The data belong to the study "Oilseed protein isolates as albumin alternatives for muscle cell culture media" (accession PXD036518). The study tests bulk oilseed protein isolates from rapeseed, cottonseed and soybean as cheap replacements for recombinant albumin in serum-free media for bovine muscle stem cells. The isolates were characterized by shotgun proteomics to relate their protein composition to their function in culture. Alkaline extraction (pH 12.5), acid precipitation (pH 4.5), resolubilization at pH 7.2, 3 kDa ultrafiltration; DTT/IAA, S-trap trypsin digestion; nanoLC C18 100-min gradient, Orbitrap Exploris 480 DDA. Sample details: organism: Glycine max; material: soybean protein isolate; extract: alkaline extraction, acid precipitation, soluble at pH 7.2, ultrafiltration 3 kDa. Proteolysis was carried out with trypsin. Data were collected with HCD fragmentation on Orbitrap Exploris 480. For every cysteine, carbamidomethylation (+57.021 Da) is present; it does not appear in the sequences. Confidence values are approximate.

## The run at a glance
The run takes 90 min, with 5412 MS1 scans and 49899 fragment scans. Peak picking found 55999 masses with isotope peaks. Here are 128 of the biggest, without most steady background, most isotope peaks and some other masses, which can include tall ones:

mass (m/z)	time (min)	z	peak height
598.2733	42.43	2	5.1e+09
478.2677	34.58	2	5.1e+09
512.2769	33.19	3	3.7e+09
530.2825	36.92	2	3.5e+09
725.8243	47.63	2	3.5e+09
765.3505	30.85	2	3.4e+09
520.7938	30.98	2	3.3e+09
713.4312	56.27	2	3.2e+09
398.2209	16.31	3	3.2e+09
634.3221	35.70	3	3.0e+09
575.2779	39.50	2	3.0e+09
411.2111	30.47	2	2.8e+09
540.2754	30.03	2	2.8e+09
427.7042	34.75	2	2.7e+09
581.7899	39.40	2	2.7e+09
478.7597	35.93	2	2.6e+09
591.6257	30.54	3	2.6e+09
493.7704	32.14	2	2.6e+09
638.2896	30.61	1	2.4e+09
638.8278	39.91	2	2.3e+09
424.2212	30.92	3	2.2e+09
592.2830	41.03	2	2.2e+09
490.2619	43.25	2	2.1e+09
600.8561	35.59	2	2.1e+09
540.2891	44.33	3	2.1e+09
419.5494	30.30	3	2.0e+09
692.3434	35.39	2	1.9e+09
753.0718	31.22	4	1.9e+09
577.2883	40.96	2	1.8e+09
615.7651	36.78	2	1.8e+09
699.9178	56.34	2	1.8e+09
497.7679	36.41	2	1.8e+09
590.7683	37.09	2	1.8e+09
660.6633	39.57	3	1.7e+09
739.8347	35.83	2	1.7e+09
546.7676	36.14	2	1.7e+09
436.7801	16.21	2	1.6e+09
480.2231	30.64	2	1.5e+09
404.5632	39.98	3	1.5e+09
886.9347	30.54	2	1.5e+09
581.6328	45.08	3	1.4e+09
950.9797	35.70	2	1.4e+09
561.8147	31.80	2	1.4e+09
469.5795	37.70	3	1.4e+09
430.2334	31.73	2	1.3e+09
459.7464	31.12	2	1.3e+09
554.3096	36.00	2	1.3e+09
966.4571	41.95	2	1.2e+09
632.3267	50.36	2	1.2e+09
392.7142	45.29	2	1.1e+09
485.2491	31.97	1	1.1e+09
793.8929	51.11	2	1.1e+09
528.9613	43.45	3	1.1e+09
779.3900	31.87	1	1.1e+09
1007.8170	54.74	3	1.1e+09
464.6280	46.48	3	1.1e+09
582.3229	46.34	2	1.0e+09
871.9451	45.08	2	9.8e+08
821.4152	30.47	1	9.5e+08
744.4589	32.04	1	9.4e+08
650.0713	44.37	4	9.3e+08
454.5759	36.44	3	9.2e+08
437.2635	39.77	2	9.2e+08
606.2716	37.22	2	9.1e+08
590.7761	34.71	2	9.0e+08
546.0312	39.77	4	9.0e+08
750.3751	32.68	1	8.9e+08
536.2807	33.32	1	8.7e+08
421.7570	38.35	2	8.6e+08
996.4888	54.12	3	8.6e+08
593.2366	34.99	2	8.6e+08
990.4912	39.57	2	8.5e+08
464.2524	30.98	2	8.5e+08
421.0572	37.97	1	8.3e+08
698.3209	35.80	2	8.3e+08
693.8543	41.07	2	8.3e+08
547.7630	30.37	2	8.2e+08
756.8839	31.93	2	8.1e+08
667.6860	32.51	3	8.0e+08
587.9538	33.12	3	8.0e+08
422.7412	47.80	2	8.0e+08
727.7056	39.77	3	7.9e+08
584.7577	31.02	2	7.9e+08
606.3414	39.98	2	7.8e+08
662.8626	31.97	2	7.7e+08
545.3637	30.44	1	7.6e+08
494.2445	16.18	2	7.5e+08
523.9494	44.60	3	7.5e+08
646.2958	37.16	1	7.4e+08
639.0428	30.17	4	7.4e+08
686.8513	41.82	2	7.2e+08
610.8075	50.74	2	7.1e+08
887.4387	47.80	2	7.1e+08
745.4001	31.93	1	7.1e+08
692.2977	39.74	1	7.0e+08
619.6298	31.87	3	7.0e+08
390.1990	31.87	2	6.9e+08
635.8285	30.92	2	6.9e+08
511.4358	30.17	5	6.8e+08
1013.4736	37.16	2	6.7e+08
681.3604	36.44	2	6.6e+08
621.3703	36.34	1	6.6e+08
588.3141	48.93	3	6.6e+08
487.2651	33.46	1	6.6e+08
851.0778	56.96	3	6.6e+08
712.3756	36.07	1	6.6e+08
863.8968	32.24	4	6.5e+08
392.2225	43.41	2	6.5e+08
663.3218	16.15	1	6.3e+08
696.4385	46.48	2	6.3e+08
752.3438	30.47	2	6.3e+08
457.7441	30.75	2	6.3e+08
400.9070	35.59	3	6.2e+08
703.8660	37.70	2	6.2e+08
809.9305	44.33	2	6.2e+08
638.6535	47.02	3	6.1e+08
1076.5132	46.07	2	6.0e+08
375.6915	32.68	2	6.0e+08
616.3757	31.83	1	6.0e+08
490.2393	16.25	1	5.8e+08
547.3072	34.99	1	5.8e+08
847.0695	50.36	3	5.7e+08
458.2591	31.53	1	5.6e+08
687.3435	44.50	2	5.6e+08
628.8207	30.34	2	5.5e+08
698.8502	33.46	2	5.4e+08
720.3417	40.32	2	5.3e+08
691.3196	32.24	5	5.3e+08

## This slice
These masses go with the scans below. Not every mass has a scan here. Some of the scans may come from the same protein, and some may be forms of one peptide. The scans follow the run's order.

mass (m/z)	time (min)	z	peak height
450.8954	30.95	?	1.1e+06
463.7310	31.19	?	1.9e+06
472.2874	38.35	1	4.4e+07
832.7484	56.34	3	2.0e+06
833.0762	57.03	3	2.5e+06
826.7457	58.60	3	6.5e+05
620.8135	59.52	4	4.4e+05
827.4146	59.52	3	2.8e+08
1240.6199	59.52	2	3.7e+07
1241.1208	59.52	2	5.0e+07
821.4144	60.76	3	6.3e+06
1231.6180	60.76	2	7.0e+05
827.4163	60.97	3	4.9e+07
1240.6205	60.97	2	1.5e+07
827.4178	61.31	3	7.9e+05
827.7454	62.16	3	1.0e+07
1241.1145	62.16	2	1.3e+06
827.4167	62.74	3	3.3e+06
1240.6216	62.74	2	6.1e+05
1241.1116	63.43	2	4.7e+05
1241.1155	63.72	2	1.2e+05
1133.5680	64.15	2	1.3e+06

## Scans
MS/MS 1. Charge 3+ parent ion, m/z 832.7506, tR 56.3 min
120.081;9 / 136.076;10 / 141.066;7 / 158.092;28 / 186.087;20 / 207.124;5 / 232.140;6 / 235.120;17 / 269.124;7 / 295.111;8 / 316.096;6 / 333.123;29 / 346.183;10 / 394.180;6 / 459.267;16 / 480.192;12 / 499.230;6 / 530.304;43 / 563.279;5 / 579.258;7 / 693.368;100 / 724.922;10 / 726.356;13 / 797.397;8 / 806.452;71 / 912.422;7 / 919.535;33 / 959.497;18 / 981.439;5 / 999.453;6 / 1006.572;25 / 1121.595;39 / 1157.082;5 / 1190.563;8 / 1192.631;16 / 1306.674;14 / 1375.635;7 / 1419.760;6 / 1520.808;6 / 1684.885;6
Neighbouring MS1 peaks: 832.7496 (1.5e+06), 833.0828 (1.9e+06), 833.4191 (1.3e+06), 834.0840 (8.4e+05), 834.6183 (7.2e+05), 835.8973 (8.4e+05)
Matched peaks: 232.14 y2 | 346.18 y3 | 459.27 y4 | 530.30 y5 | 693.37 y6 | 806.45 y7 | 919.54 y8 | 1006.57 y9 | 1121.60 y10 | 1192.63 y11 | 1306.67 y12 | 1419.76 y13 | 1520.81 y14 | 959.50 y17(2+) | 186.09 b2 | 333.12 b3 | 480.19 b4 | 579.26 b5 | 1190.56 b10 | 1375.64 b12 | 269.12 b3-CH4SO | 316.10 b3-NH3 | 158.09 a2 | 207.12 internal-PH-CO | 235.12 internal-PH | 295.11 internal-M[+15.9949]F | 394.18 internal-M[+15.9949]FV | 499.23 internal-PHYT | 726.36 internal-PHYTLN | 120.08 imm F | 136.08 imm Y
Assignment: NAM[+15.9949]FVPHYTLNAN[+0.9840]SIIYALNGR
Posterior probability: 0.99
Protein: Glycinin G2 (GY2, P04405)

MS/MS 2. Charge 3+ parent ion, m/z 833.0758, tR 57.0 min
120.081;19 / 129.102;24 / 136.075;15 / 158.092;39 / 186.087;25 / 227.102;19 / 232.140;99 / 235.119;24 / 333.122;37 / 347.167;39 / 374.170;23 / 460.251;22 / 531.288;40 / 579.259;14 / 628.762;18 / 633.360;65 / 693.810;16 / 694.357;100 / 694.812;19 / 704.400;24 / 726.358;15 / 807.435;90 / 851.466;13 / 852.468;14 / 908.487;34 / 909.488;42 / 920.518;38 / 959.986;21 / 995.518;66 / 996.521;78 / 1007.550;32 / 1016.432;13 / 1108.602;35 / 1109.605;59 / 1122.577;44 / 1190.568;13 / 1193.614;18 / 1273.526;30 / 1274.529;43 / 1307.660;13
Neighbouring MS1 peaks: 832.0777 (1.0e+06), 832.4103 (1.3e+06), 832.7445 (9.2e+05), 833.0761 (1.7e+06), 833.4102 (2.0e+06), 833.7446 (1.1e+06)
Against scan 1, this peptide measures about 0.98 Da heavier. The peaks in common include that scan's b2, b3, b5, b10 and y2. Moved by the same mass: that scan's y3 to 347.17, y4 to 460.25, y5 to 531.29, y6 to 694.36, y7 to 807.44.
Matched peaks: 232.14 y2 | 347.17 y3 | 460.25 y4 | 531.29 y5 | 694.36 y6 | 807.44 y7 | 920.52 y8 | 1007.55 y9 | 1122.58 y10 | 1193.61 y11 | 1307.66 y12 | 959.99 y17(2+) | 186.09 b2 | 333.12 b3 | 579.26 b5 | 1190.57 b10 | 158.09 a2 | 235.12 internal-PH | 726.36 internal-PHYTLN | 120.08 imm F | 136.08 imm Y
Assignment: NAM[+15.9949]FVPHYTLNAN[+0.9840]SIIYALN[+0.9840]GR
Posterior probability: 0.99
Protein: Glycinin G2 (GY2, P04405)

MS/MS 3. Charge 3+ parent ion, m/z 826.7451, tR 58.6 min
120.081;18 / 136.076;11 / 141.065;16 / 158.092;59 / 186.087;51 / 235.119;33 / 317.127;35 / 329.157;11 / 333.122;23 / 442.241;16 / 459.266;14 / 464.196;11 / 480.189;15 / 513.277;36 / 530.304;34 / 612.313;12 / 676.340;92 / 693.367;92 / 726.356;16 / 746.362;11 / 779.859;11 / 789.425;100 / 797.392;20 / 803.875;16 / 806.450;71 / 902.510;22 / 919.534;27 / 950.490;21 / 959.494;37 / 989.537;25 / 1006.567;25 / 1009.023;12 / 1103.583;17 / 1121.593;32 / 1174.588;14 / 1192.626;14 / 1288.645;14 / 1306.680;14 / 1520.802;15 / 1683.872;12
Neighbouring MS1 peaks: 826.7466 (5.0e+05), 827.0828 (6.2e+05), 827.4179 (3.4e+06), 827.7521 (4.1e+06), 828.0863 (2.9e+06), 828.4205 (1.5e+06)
Matched peaks: no ion series assigned
Assignment: unidentified

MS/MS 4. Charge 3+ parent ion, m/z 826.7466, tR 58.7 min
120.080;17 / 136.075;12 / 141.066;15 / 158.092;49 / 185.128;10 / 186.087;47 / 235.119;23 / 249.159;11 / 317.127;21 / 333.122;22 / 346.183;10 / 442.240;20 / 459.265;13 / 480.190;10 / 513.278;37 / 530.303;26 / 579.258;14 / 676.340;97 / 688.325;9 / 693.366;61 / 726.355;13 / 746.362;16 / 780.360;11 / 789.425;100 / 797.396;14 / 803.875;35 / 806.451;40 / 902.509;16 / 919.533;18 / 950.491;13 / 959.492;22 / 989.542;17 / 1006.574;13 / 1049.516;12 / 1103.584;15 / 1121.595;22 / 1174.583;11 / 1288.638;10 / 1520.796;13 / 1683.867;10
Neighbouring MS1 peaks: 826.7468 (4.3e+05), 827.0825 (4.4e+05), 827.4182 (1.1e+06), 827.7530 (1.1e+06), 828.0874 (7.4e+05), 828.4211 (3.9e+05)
Matched peaks: no ion series assigned
Assignment: not identified

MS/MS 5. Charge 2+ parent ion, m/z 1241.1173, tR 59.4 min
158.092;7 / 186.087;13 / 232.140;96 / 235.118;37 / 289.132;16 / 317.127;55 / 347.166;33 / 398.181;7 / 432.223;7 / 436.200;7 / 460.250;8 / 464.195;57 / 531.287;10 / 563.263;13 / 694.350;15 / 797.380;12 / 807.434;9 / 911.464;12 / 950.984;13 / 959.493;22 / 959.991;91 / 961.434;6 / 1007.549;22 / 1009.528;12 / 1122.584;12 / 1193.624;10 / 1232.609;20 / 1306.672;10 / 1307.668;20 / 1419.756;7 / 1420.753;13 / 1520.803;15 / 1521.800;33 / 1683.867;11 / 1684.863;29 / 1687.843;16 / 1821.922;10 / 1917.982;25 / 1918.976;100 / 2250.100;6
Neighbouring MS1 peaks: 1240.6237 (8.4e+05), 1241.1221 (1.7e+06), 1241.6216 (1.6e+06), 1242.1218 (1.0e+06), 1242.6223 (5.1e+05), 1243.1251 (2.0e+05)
Relative to scan 2, the neutral mass is about 15.99 Da lighter. Recurring here: scan 2's y5, y6, y7, y9, y10, y11, y12 and y17(2+). Shifted by that mass: that scan's b5 to 563.26.
Matched peaks: 232.14 y2 | 347.17 y3 | 460.25 y4 | 531.29 y5 | 694.35 y6 | 807.43 y7 | 1007.55 y9 | 1122.58 y10 | 1193.62 y11 | 1307.67 y12 | 1420.75 y13 | 1521.80 y14 | 1684.86 y15 | 1821.92 y16 | 911.46 y16(2+) | 1918.98 y17 | 959.99 y17(2+) | 1009.53 y18(2+) | 186.09 b2 | 317.13 b3 | 464.20 b4 | 563.26 b5 | 797.38 b7 | 2250.10 b20 | 950.98 y17-H2O(2+) | 158.09 a2 | 289.13 a3 | 436.20 a4 | 1232.61 p-NH3(2+) | 235.12 internal-PH | 398.18 internal-PHY
Assignment: NAMFVPHYTLNAN[+0.9840]SIIYALN[+0.9840]GR
Posterior probability: 0.99
Protein: Glycinin G2 (GY2, P04405)

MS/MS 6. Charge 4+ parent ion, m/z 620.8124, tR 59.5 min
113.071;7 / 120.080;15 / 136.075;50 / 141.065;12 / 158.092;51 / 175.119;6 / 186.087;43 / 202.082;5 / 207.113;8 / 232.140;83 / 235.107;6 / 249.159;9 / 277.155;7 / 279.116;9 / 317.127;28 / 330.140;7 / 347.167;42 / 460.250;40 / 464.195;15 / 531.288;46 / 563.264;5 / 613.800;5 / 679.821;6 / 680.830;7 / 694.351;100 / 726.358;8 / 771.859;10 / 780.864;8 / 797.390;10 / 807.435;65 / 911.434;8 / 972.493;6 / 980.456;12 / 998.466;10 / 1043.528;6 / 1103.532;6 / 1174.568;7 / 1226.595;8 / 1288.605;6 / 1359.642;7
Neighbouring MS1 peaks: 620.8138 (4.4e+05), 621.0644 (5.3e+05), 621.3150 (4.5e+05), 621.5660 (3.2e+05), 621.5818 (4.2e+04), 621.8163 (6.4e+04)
Against scan 5, this peptide measures about 1.00 Da lighter. Recurring here: that scan's b4, b5, y2, y3, y4, y5, y6 and y7.
Matched peaks: 175.12 y1 | 232.14 y2 | 347.17 y3 | 460.25 y4 | 531.29 y5 | 694.35 y6 | 807.44 y7 | 186.09 b2 | 317.13 b3 | 464.20 b4 | 563.26 b5 | 1174.57 b10 | 1288.61 b11 | 1359.64 b12 | 780.86 b14(2+) | 330.14 y3-NH3 | 771.86 b14-H2O(2+) | 158.09 a2 | 202.08 internal-NS | 207.11 internal-YA-CO | 235.11 internal-YA | 249.16 internal-IY-CO | 277.16 internal-IY | 279.12 internal-MF | 726.36 internal-PHYTLN | 120.08 imm F | 136.08 imm Y
Assignment: NAMFVPHYTLNANSIIYALN[+0.9840]GR
Posterior probability: 0.99
Protein: Glycinin G2 (GY2, P04405)

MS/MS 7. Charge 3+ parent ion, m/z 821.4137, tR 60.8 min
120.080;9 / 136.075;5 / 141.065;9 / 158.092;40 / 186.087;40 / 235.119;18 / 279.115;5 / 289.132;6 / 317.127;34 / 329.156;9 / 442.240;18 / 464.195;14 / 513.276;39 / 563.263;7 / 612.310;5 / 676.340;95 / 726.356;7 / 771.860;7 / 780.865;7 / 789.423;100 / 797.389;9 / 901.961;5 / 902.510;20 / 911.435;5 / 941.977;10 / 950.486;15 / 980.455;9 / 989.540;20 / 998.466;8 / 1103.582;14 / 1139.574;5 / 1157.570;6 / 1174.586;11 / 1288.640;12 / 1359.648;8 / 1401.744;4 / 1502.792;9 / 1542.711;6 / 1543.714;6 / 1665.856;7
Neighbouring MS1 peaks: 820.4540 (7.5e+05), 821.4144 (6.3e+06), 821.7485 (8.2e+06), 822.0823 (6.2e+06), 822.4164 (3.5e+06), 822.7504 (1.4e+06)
Relative to scan 6, the neutral mass is about 18.00 Da lighter. The peaks in common include that scan's b2, b3, b4, b5, b12 and b14(2+). Moved by the same mass: scan 6's y4 to 442.24, y5 to 513.28, y6 to 676.34, y7 to 789.42.
Matched peaks: 329.16 y3 | 442.24 y4 | 513.28 y5 | 676.34 y6 | 789.42 y7 | 902.51 y8 | 989.54 y9 | 1103.58 y10 | 1401.74 y13 | 1502.79 y14 | 1665.86 y15 | 901.96 y16(2+) | 950.49 y17(2+) | 186.09 b2 | 317.13 b3 | 464.20 b4 | 563.26 b5 | 1359.65 b12 | 780.87 b14(2+) | 941.98 y17-NH3(2+) | 1542.71 b14-H2O | 771.86 b14-H2O(2+) | 158.09 a2 | 289.13 a3 | 235.12 internal-PH | 279.12 internal-MF | 612.31 internal-PHYTL | 726.36 internal-PHYTLN | 120.08 imm F | 136.08 imm Y | 1543.71 b14-H2O isotope
Assignment: NAMFVPHYTLNANSIIYALN[-17.0265]GR
Posterior probability: 0.70
Protein: Glycinin G2 (GY2, P04405), if the peptide is right

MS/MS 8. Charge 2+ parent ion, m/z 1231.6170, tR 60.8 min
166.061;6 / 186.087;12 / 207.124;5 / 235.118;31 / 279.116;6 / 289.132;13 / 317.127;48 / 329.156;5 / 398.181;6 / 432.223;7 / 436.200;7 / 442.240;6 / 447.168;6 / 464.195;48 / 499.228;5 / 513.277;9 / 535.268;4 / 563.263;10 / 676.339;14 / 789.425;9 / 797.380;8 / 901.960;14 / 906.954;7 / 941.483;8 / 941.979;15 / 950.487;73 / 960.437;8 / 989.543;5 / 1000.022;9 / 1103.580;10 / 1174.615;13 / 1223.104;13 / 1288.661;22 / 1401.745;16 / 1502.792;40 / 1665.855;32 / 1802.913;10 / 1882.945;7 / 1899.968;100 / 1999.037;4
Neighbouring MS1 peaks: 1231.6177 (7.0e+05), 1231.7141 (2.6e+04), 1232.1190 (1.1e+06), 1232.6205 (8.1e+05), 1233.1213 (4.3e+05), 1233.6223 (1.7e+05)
Against scan 6, this peptide measures about 18.00 Da lighter. The peaks in common include that scan's b2, b3, b4 and b5. Shifted by that mass: scan 6's y4 to 442.24, y5 to 513.28, y6 to 676.34, y7 to 789.43.
Matched peaks: 329.16 y3 | 442.24 y4 | 513.28 y5 | 676.34 y6 | 789.43 y7 | 989.54 y9 | 1103.58 y10 | 1174.62 y11 | 1288.66 y12 | 1401.75 y13 | 1502.79 y14 | 1665.86 y15 | 1802.91 y16 | 901.96 y16(2+) | 1899.97 y17 | 950.49 y17(2+) | 1999.04 y18 | 1000.02 y18(2+) | 186.09 b2 | 317.13 b3 | 464.20 b4 | 563.26 b5 | 797.38 b7 | 960.44 b8 | 1882.95 y17-NH3 | 941.48 y17-H2O(2+) | 941.98 y17-NH3(2+) | 447.17 b4-NH3 | 289.13 a3 | 436.20 a4 | 535.27 a5 | 1223.10 p-NH3(2+) | 207.12 internal-PH-CO | 235.12 internal-PH | 279.12 internal-MF | 398.18 internal-PHY | 499.23 internal-PHYT
Assignment: NAMFVPHYTLNANSIIYALN[-17.0265]GR
Posterior probability: 0.70
Protein: Glycinin G2 (GY2, P04405), if the peptide is right

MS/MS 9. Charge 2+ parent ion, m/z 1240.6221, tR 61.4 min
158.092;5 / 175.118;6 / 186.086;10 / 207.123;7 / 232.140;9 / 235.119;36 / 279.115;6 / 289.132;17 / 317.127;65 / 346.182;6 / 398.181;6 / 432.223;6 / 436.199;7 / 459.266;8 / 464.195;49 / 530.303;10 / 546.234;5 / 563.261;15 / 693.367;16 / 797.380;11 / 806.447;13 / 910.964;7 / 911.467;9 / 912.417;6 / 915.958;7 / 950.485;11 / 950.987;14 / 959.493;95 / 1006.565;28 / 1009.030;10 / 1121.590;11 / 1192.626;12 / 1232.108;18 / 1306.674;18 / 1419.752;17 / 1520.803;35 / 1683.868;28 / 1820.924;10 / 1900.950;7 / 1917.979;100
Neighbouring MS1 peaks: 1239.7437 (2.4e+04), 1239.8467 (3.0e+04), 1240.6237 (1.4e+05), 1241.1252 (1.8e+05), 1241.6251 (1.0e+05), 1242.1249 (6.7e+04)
Same neutral mass as scan 6, in a different charge state, but 2 min later. A modification may sit on another residue here, which would move the fragments between the two sites. Recurring here: scan 6's b2, b3, b4, b5, y1 and y2.
Matched peaks: 175.12 y1 | 232.14 y2 | 346.18 y3 | 459.27 y4 | 530.30 y5 | 693.37 y6 | 806.45 y7 | 1006.57 y9 | 1121.59 y10 | 1192.63 y11 | 1306.67 y12 | 1419.75 y13 | 1520.80 y14 | 1683.87 y15 | 1820.92 y16 | 910.96 y16(2+) | 1917.98 y17 | 959.49 y17(2+) | 1009.03 y18(2+) | 186.09 b2 | 317.13 b3 | 464.20 b4 | 563.26 b5 | 797.38 b7 | 1900.95 y17-NH3 | 950.49 y17-H2O(2+) | 950.99 y17-NH3(2+) | 546.23 b5-NH3 | 158.09 a2 | 289.13 a3 | 436.20 a4 | 1232.11 p-NH3(2+) | 207.12 internal-PH-CO | 235.12 internal-PH | 279.12 internal-MF | 398.18 internal-PHY | 911.47 y16(2+) isotope
Assignment: NAMFVPHYTLNAN[+0.9840]SIIYALNGR
Posterior probability: 0.99
Protein: Glycinin G2 (GY2, P04405)

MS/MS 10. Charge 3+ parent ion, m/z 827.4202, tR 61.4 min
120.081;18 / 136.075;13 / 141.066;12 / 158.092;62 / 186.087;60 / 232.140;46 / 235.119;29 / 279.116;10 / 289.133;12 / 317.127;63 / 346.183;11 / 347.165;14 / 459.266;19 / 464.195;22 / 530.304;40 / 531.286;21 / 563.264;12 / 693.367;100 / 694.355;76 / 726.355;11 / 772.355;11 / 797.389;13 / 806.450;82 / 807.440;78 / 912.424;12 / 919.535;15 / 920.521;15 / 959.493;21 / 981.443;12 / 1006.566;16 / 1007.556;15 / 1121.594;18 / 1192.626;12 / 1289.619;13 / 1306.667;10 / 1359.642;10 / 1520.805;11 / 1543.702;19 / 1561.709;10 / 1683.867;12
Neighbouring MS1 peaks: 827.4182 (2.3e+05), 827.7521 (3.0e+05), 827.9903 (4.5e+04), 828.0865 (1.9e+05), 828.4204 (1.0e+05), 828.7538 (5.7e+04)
Same neutral mass as scan 9, at another charge and at about the same time. The peaks in common include that scan's y7, y9, y10, y11, y12, y14, y15 and y17(2+).
Matched peaks: 232.14 y2 | 346.18 y3 | 459.27 y4 | 530.30 y5 | 693.37 y6 | 806.45 y7 | 919.54 y8 | 1006.57 y9 | 1121.59 y10 | 1192.63 y11 | 1306.67 y12 | 1520.81 y14 | 1683.87 y15 | 959.49 y17(2+) | 186.09 b2 | 317.13 b3 | 464.20 b4 | 563.26 b5 | 1359.64 b12 | 1561.71 b14 | 1543.70 b14-H2O | 772.36 b14-H2O(2+) | 158.09 a2 | 289.13 a3 | 235.12 internal-PH | 279.12 internal-MF | 726.36 internal-PHYTLN | 120.08 imm F | 136.08 imm Y
Assignment: NAMFVPHYTLNAN[+0.9840]SIIYALNGR
Posterior probability: 0.95
Protein: Glycinin G2 (GY2, P04405)

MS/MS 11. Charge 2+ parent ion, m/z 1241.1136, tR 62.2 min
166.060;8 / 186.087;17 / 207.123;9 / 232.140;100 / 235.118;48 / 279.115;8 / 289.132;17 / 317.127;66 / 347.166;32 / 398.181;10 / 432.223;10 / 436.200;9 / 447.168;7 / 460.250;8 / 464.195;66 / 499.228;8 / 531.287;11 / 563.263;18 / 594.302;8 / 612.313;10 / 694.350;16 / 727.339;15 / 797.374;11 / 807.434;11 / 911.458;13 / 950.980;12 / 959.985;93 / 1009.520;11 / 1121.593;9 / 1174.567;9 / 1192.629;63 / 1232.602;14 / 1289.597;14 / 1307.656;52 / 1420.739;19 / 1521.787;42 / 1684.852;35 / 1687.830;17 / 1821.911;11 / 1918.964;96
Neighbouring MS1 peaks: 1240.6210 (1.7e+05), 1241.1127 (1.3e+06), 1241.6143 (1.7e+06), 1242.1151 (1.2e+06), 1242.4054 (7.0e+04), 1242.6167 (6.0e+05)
Same precursor as scan 5, but 3 min later. A modification may sit on another residue here, which would move the fragments between the two sites. The peaks in common include that scan's y13, y14, y15, y16, y16(2+), y17, y17(2+) and y18(2+).
Matched peaks: 232.14 y2 | 347.17 y3 | 460.25 y4 | 531.29 y5 | 694.35 y6 | 807.43 y7 | 1121.59 y10 | 1192.63 y11 | 1307.66 y12 | 1420.74 y13 | 1521.79 y14 | 1684.85 y15 | 1821.91 y16 | 911.46 y16(2+) | 1918.96 y17 | 959.99 y17(2+) | 1009.52 y18(2+) | 186.09 b2 | 317.13 b3 | 464.20 b4 | 563.26 b5 | 797.37 b7 | 1174.57 b10 | 1289.60 b11 | 950.98 y17-H2O(2+) | 447.17 b4-NH3 | 289.13 a3 | 436.20 a4 | 1232.60 p-NH3(2+) | 207.12 internal-PH-CO | 235.12 internal-PH | 279.12 internal-MF | 398.18 internal-PHY | 499.23 internal-PHYT | 612.31 internal-PHYTL | 727.34 internal-PHYTLN[+0.9840]
Assignment: NAMFVPHYTLN[+0.9840]ANSIIYALN[+0.9840]GR
Posterior probability: 0.99
Protein: Glycinin G2 (GY2, P04405)

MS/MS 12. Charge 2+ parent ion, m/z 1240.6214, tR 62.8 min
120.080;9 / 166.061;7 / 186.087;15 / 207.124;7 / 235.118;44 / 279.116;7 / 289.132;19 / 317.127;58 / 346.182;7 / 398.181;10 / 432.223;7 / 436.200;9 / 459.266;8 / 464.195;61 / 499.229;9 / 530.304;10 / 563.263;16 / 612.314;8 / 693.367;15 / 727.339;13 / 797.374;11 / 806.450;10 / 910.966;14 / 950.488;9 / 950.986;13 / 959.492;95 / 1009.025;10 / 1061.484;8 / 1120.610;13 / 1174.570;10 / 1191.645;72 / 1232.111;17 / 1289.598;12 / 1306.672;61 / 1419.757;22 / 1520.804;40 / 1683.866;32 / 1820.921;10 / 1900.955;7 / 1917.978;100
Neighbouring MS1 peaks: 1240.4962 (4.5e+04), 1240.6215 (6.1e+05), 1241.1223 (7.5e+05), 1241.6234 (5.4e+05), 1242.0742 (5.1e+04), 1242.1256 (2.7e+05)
The same precursor as scan 9. A modification may sit on another residue here, which would move the fragments between the two sites. The peaks in common include scan 9's y13, y14, y15, y16, y16(2+), y17, y17(2+) and y18(2+).
Matched peaks: 346.18 y3 | 459.27 y4 | 530.30 y5 | 693.37 y6 | 806.45 y7 | 1120.61 y10 | 1191.65 y11 | 1306.67 y12 | 1419.76 y13 | 1520.80 y14 | 1683.87 y15 | 1820.92 y16 | 910.97 y16(2+) | 1917.98 y17 | 959.49 y17(2+) | 1009.03 y18(2+) | 186.09 b2 | 317.13 b3 | 464.20 b4 | 563.26 b5 | 797.37 b7 | 1061.48 b9 | 1174.57 b10 | 1289.60 b11 | 1900.96 y17-NH3 | 950.49 y17-H2O(2+) | 950.99 y17-NH3(2+) | 289.13 a3 | 436.20 a4 | 1232.11 p-NH3(2+) | 207.12 internal-PH-CO | 235.12 internal-PH | 279.12 internal-MF | 398.18 internal-PHY | 499.23 internal-PHYT | 612.31 internal-PHYTL | 727.34 internal-PHYTLN[+0.9840] | 120.08 imm F
Assignment: NAMFVPHYTLN[+0.9840]ANSIIYALNGR
Posterior probability: 0.99
Protein: Glycinin G2 (GY2, P04405)

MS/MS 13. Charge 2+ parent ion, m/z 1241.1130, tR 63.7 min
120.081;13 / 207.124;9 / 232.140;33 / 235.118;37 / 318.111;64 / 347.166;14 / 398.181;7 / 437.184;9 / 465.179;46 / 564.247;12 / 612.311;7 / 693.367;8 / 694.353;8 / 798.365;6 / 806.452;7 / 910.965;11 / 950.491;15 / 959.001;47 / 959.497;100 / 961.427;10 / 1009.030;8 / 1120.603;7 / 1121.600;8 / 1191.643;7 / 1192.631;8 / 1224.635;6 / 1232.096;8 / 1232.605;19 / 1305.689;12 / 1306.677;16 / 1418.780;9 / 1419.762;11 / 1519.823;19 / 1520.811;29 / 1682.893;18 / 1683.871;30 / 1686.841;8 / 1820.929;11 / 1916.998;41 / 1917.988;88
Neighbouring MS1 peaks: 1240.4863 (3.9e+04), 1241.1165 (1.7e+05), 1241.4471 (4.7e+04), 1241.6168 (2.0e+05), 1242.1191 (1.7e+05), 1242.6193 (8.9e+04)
Same precursor as scan 11, but 2 min later. A modification may sit on another residue here, which would move the fragments between the two sites. Recurring here: scan 11's y2, y3, y6, y10 and y11.
Matched peaks: 232.14 y2 | 347.17 y3 | 694.35 y6 | 1121.60 y10 | 1192.63 y11 | 1306.68 y12 | 1419.76 y13 | 1520.81 y14 | 1683.87 y15 | 1820.93 y16 | 910.97 y16(2+) | 1917.99 y17 | 959.50 y17(2+) | 1009.03 y18(2+) | 318.11 b3 | 465.18 b4 | 564.25 b5 | 798.37 b7 | 961.43 b8 | 950.49 y17-H2O(2+) | 437.18 a4 | 1232.10 p-H2O(2+) | 1232.61 p-NH3(2+) | 207.12 internal-PH-CO | 235.12 internal-PH | 398.18 internal-PHY | 612.31 internal-PHYTL | 120.08 imm F
Assignment: N[+0.9840]AMFVPHYTLNANSIIYALN[+0.9840]GR
Posterior probability: 0.85
Protein: Glycinin G2 (GY2, P04405)

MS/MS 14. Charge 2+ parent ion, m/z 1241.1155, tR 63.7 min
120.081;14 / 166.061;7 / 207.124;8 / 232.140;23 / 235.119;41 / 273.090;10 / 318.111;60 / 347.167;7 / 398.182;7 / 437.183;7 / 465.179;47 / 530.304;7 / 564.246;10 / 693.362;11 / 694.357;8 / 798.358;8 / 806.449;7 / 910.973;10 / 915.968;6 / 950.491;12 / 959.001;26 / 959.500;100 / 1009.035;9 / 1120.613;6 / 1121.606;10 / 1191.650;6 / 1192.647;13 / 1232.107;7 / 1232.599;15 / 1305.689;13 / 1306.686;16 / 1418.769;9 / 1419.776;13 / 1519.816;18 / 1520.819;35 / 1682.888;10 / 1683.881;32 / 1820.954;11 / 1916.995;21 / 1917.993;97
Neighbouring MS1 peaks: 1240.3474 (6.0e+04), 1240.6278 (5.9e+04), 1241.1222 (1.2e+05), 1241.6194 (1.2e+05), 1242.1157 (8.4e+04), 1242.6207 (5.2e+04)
The same precursor as scan 5, but 4 min later. A modification may sit on another residue here, which would move the fragments between the two sites. Recurring here: that scan's y2, y3 and y6.
Matched peaks: 232.14 y2 | 347.17 y3 | 694.36 y6 | 1121.61 y10 | 1192.65 y11 | 1306.69 y12 | 1419.78 y13 | 1520.82 y14 | 1683.88 y15 | 1820.95 y16 | 910.97 y16(2+) | 1917.99 y17 | 959.50 y17(2+) | 1009.04 y18(2+) | 318.11 b3 | 465.18 b4 | 564.25 b5 | 798.36 b7 | 950.49 y17-H2O(2+) | 1232.11 p-H2O(2+) | 1232.60 p-NH3(2+) | 207.12 internal-PH-CO | 235.12 internal-PH | 398.18 internal-PHY | 120.08 imm F
Assignment: N[+0.9840]AMFVPHYTLNANSIIYALN[+0.9840]GR
Posterior probability: 0.70
Competing matches: N[+0.9840]AMFVPHYTLNAN[+0.9840]SIIYALNGR, probability 0.15; N[+0.9840]AMFVPHYTLN[+0.9840]ANSIIYALNGR, probability 0.10
Protein: Glycinin G2 (GY2, P04405)

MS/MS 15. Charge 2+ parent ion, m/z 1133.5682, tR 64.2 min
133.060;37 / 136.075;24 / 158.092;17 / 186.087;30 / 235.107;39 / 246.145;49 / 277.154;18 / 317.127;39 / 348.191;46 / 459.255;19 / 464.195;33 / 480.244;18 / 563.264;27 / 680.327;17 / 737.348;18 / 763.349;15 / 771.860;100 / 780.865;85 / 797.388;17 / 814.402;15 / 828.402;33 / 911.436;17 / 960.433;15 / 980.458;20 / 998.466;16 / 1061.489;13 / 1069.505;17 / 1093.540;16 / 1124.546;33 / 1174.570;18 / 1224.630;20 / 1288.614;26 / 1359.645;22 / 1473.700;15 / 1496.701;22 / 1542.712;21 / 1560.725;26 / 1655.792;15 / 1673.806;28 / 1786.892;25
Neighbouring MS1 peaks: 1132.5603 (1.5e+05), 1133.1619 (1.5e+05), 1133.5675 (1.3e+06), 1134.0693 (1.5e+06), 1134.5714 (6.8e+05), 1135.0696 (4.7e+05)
Relative to scan 6, this peptide measures about 214.10 Da lighter. Shared peaks include scan 6's b2, b3, b4, b5, b10, b11, b12 and b14(2+). Shifted by that mass: that scan's y4 to 246.15 (y2 here), y6 to 480.24 (y4 here).
Matched peaks: 133.06 y1 | 246.15 y2 | 480.24 y4 | 186.09 b2 | 317.13 b3 | 464.20 b4 | 563.26 b5 | 960.43 b8 | 1061.49 b9 | 1174.57 b10 | 1288.61 b11 | 1359.65 b12 | 680.33 b12(2+) | 1473.70 b13 | 737.35 b13(2+) | 1560.73 b14 | 780.87 b14(2+) | 1673.81 b15 | 1786.89 b16 | 1542.71 b14-H2O | 771.86 b14-H2O(2+) | 1655.79 b15-H2O | 828.40 b15-H2O(2+) | 158.09 a2 | 235.11 internal-YA | 277.15 internal-IY | 348.19 internal-IYA | 136.08 imm Y
Assignment: NAMFVPHYTLNANSIIYALN
Posterior probability: 0.99
Protein: Glycinin G2 (GY2, P04405)

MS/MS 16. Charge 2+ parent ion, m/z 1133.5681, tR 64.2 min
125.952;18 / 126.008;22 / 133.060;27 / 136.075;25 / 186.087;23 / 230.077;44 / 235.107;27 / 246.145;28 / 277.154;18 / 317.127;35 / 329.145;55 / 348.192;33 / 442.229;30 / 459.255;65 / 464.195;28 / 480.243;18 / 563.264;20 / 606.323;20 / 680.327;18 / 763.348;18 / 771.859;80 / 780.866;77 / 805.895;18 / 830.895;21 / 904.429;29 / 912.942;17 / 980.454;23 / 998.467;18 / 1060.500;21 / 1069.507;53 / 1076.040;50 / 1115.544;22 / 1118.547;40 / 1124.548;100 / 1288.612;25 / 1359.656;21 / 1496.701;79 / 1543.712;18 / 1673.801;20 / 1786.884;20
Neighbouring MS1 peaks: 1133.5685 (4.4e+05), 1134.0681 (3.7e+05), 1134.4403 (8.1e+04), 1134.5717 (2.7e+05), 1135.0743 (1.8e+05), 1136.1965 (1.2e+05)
The same precursor as scan 15 and at about the same time. Shared peaks include scan 15's b12, b12(2+), b14(2+), b15, b16, y1, y2 and y4.
Matched peaks: 133.06 y1 | 246.15 y2 | 480.24 y4 | 186.09 b2 | 317.13 b3 | 464.20 b4 | 563.26 b5 | 1288.61 b11 | 1359.66 b12 | 680.33 b12(2+) | 780.87 b14(2+) | 1673.80 b15 | 1786.88 b16 | 771.86 b14-H2O(2+) | 235.11 internal-YA | 277.15 internal-IY | 348.19 internal-IYA | 136.08 imm Y
Assignment: NAMFVPHYTLNANSIIYALN
Posterior probability: 0.99
Protein: Glycinin G2 (GY2, P04405)

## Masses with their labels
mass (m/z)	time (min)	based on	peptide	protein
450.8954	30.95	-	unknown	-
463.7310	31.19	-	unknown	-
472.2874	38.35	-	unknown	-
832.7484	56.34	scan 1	NAM[+15.9949]FVPHYTLNAN[+0.9840]SIIYALNGR	GY2
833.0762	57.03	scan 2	NAM[+15.9949]FVPHYTLNAN[+0.9840]SIIYALN[+0.9840]GR	GY2
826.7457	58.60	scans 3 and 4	unknown	-
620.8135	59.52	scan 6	NAMFVPHYTLNANSIIYALN[+0.9840]GR	GY2
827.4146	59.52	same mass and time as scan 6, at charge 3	NAMFVPHYTLNANSIIYALN[+0.9840]GR	GY2
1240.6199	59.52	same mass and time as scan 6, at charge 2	NAMFVPHYTLNANSIIYALN[+0.9840]GR	GY2
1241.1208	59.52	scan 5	NAMFVPHYTLNAN[+0.9840]SIIYALN[+0.9840]GR	GY2
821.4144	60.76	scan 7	NAMFVPHYTLNANSIIYALN[-17.0265]GR (uncertain)	GY2, if the peptide is right
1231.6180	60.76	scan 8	NAMFVPHYTLNANSIIYALN[-17.0265]GR (uncertain)	GY2, if the peptide is right
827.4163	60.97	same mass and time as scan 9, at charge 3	NAMFVPHYTLNAN[+0.9840]SIIYALNGR	GY2
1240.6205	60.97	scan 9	NAMFVPHYTLNAN[+0.9840]SIIYALNGR	GY2
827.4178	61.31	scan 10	NAMFVPHYTLNAN[+0.9840]SIIYALNGR	GY2
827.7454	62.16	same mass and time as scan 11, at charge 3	NAMFVPHYTLN[+0.9840]ANSIIYALN[+0.9840]GR	GY2
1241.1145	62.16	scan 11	NAMFVPHYTLN[+0.9840]ANSIIYALN[+0.9840]GR	GY2
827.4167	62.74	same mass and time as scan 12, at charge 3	NAMFVPHYTLN[+0.9840]ANSIIYALNGR	GY2
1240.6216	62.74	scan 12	NAMFVPHYTLN[+0.9840]ANSIIYALNGR	GY2
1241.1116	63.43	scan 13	N[+0.9840]AMFVPHYTLNANSIIYALN[+0.9840]GR	GY2
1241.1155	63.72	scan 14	N[+0.9840]AMFVPHYTLNANSIIYALN[+0.9840]GR (site uncertain)	GY2
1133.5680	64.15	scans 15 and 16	NAMFVPHYTLNANSIIYALN	GY2

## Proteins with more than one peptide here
- Scans 1, 2, 5, 6, 9, 10, 11, 12, 13, 14, 15 and 16: 2 peptides of Glycinin G2 (GY2, P04405). These scans cover residues 357-378 of its 485 residues. Scans 7 and 8 may belong here too.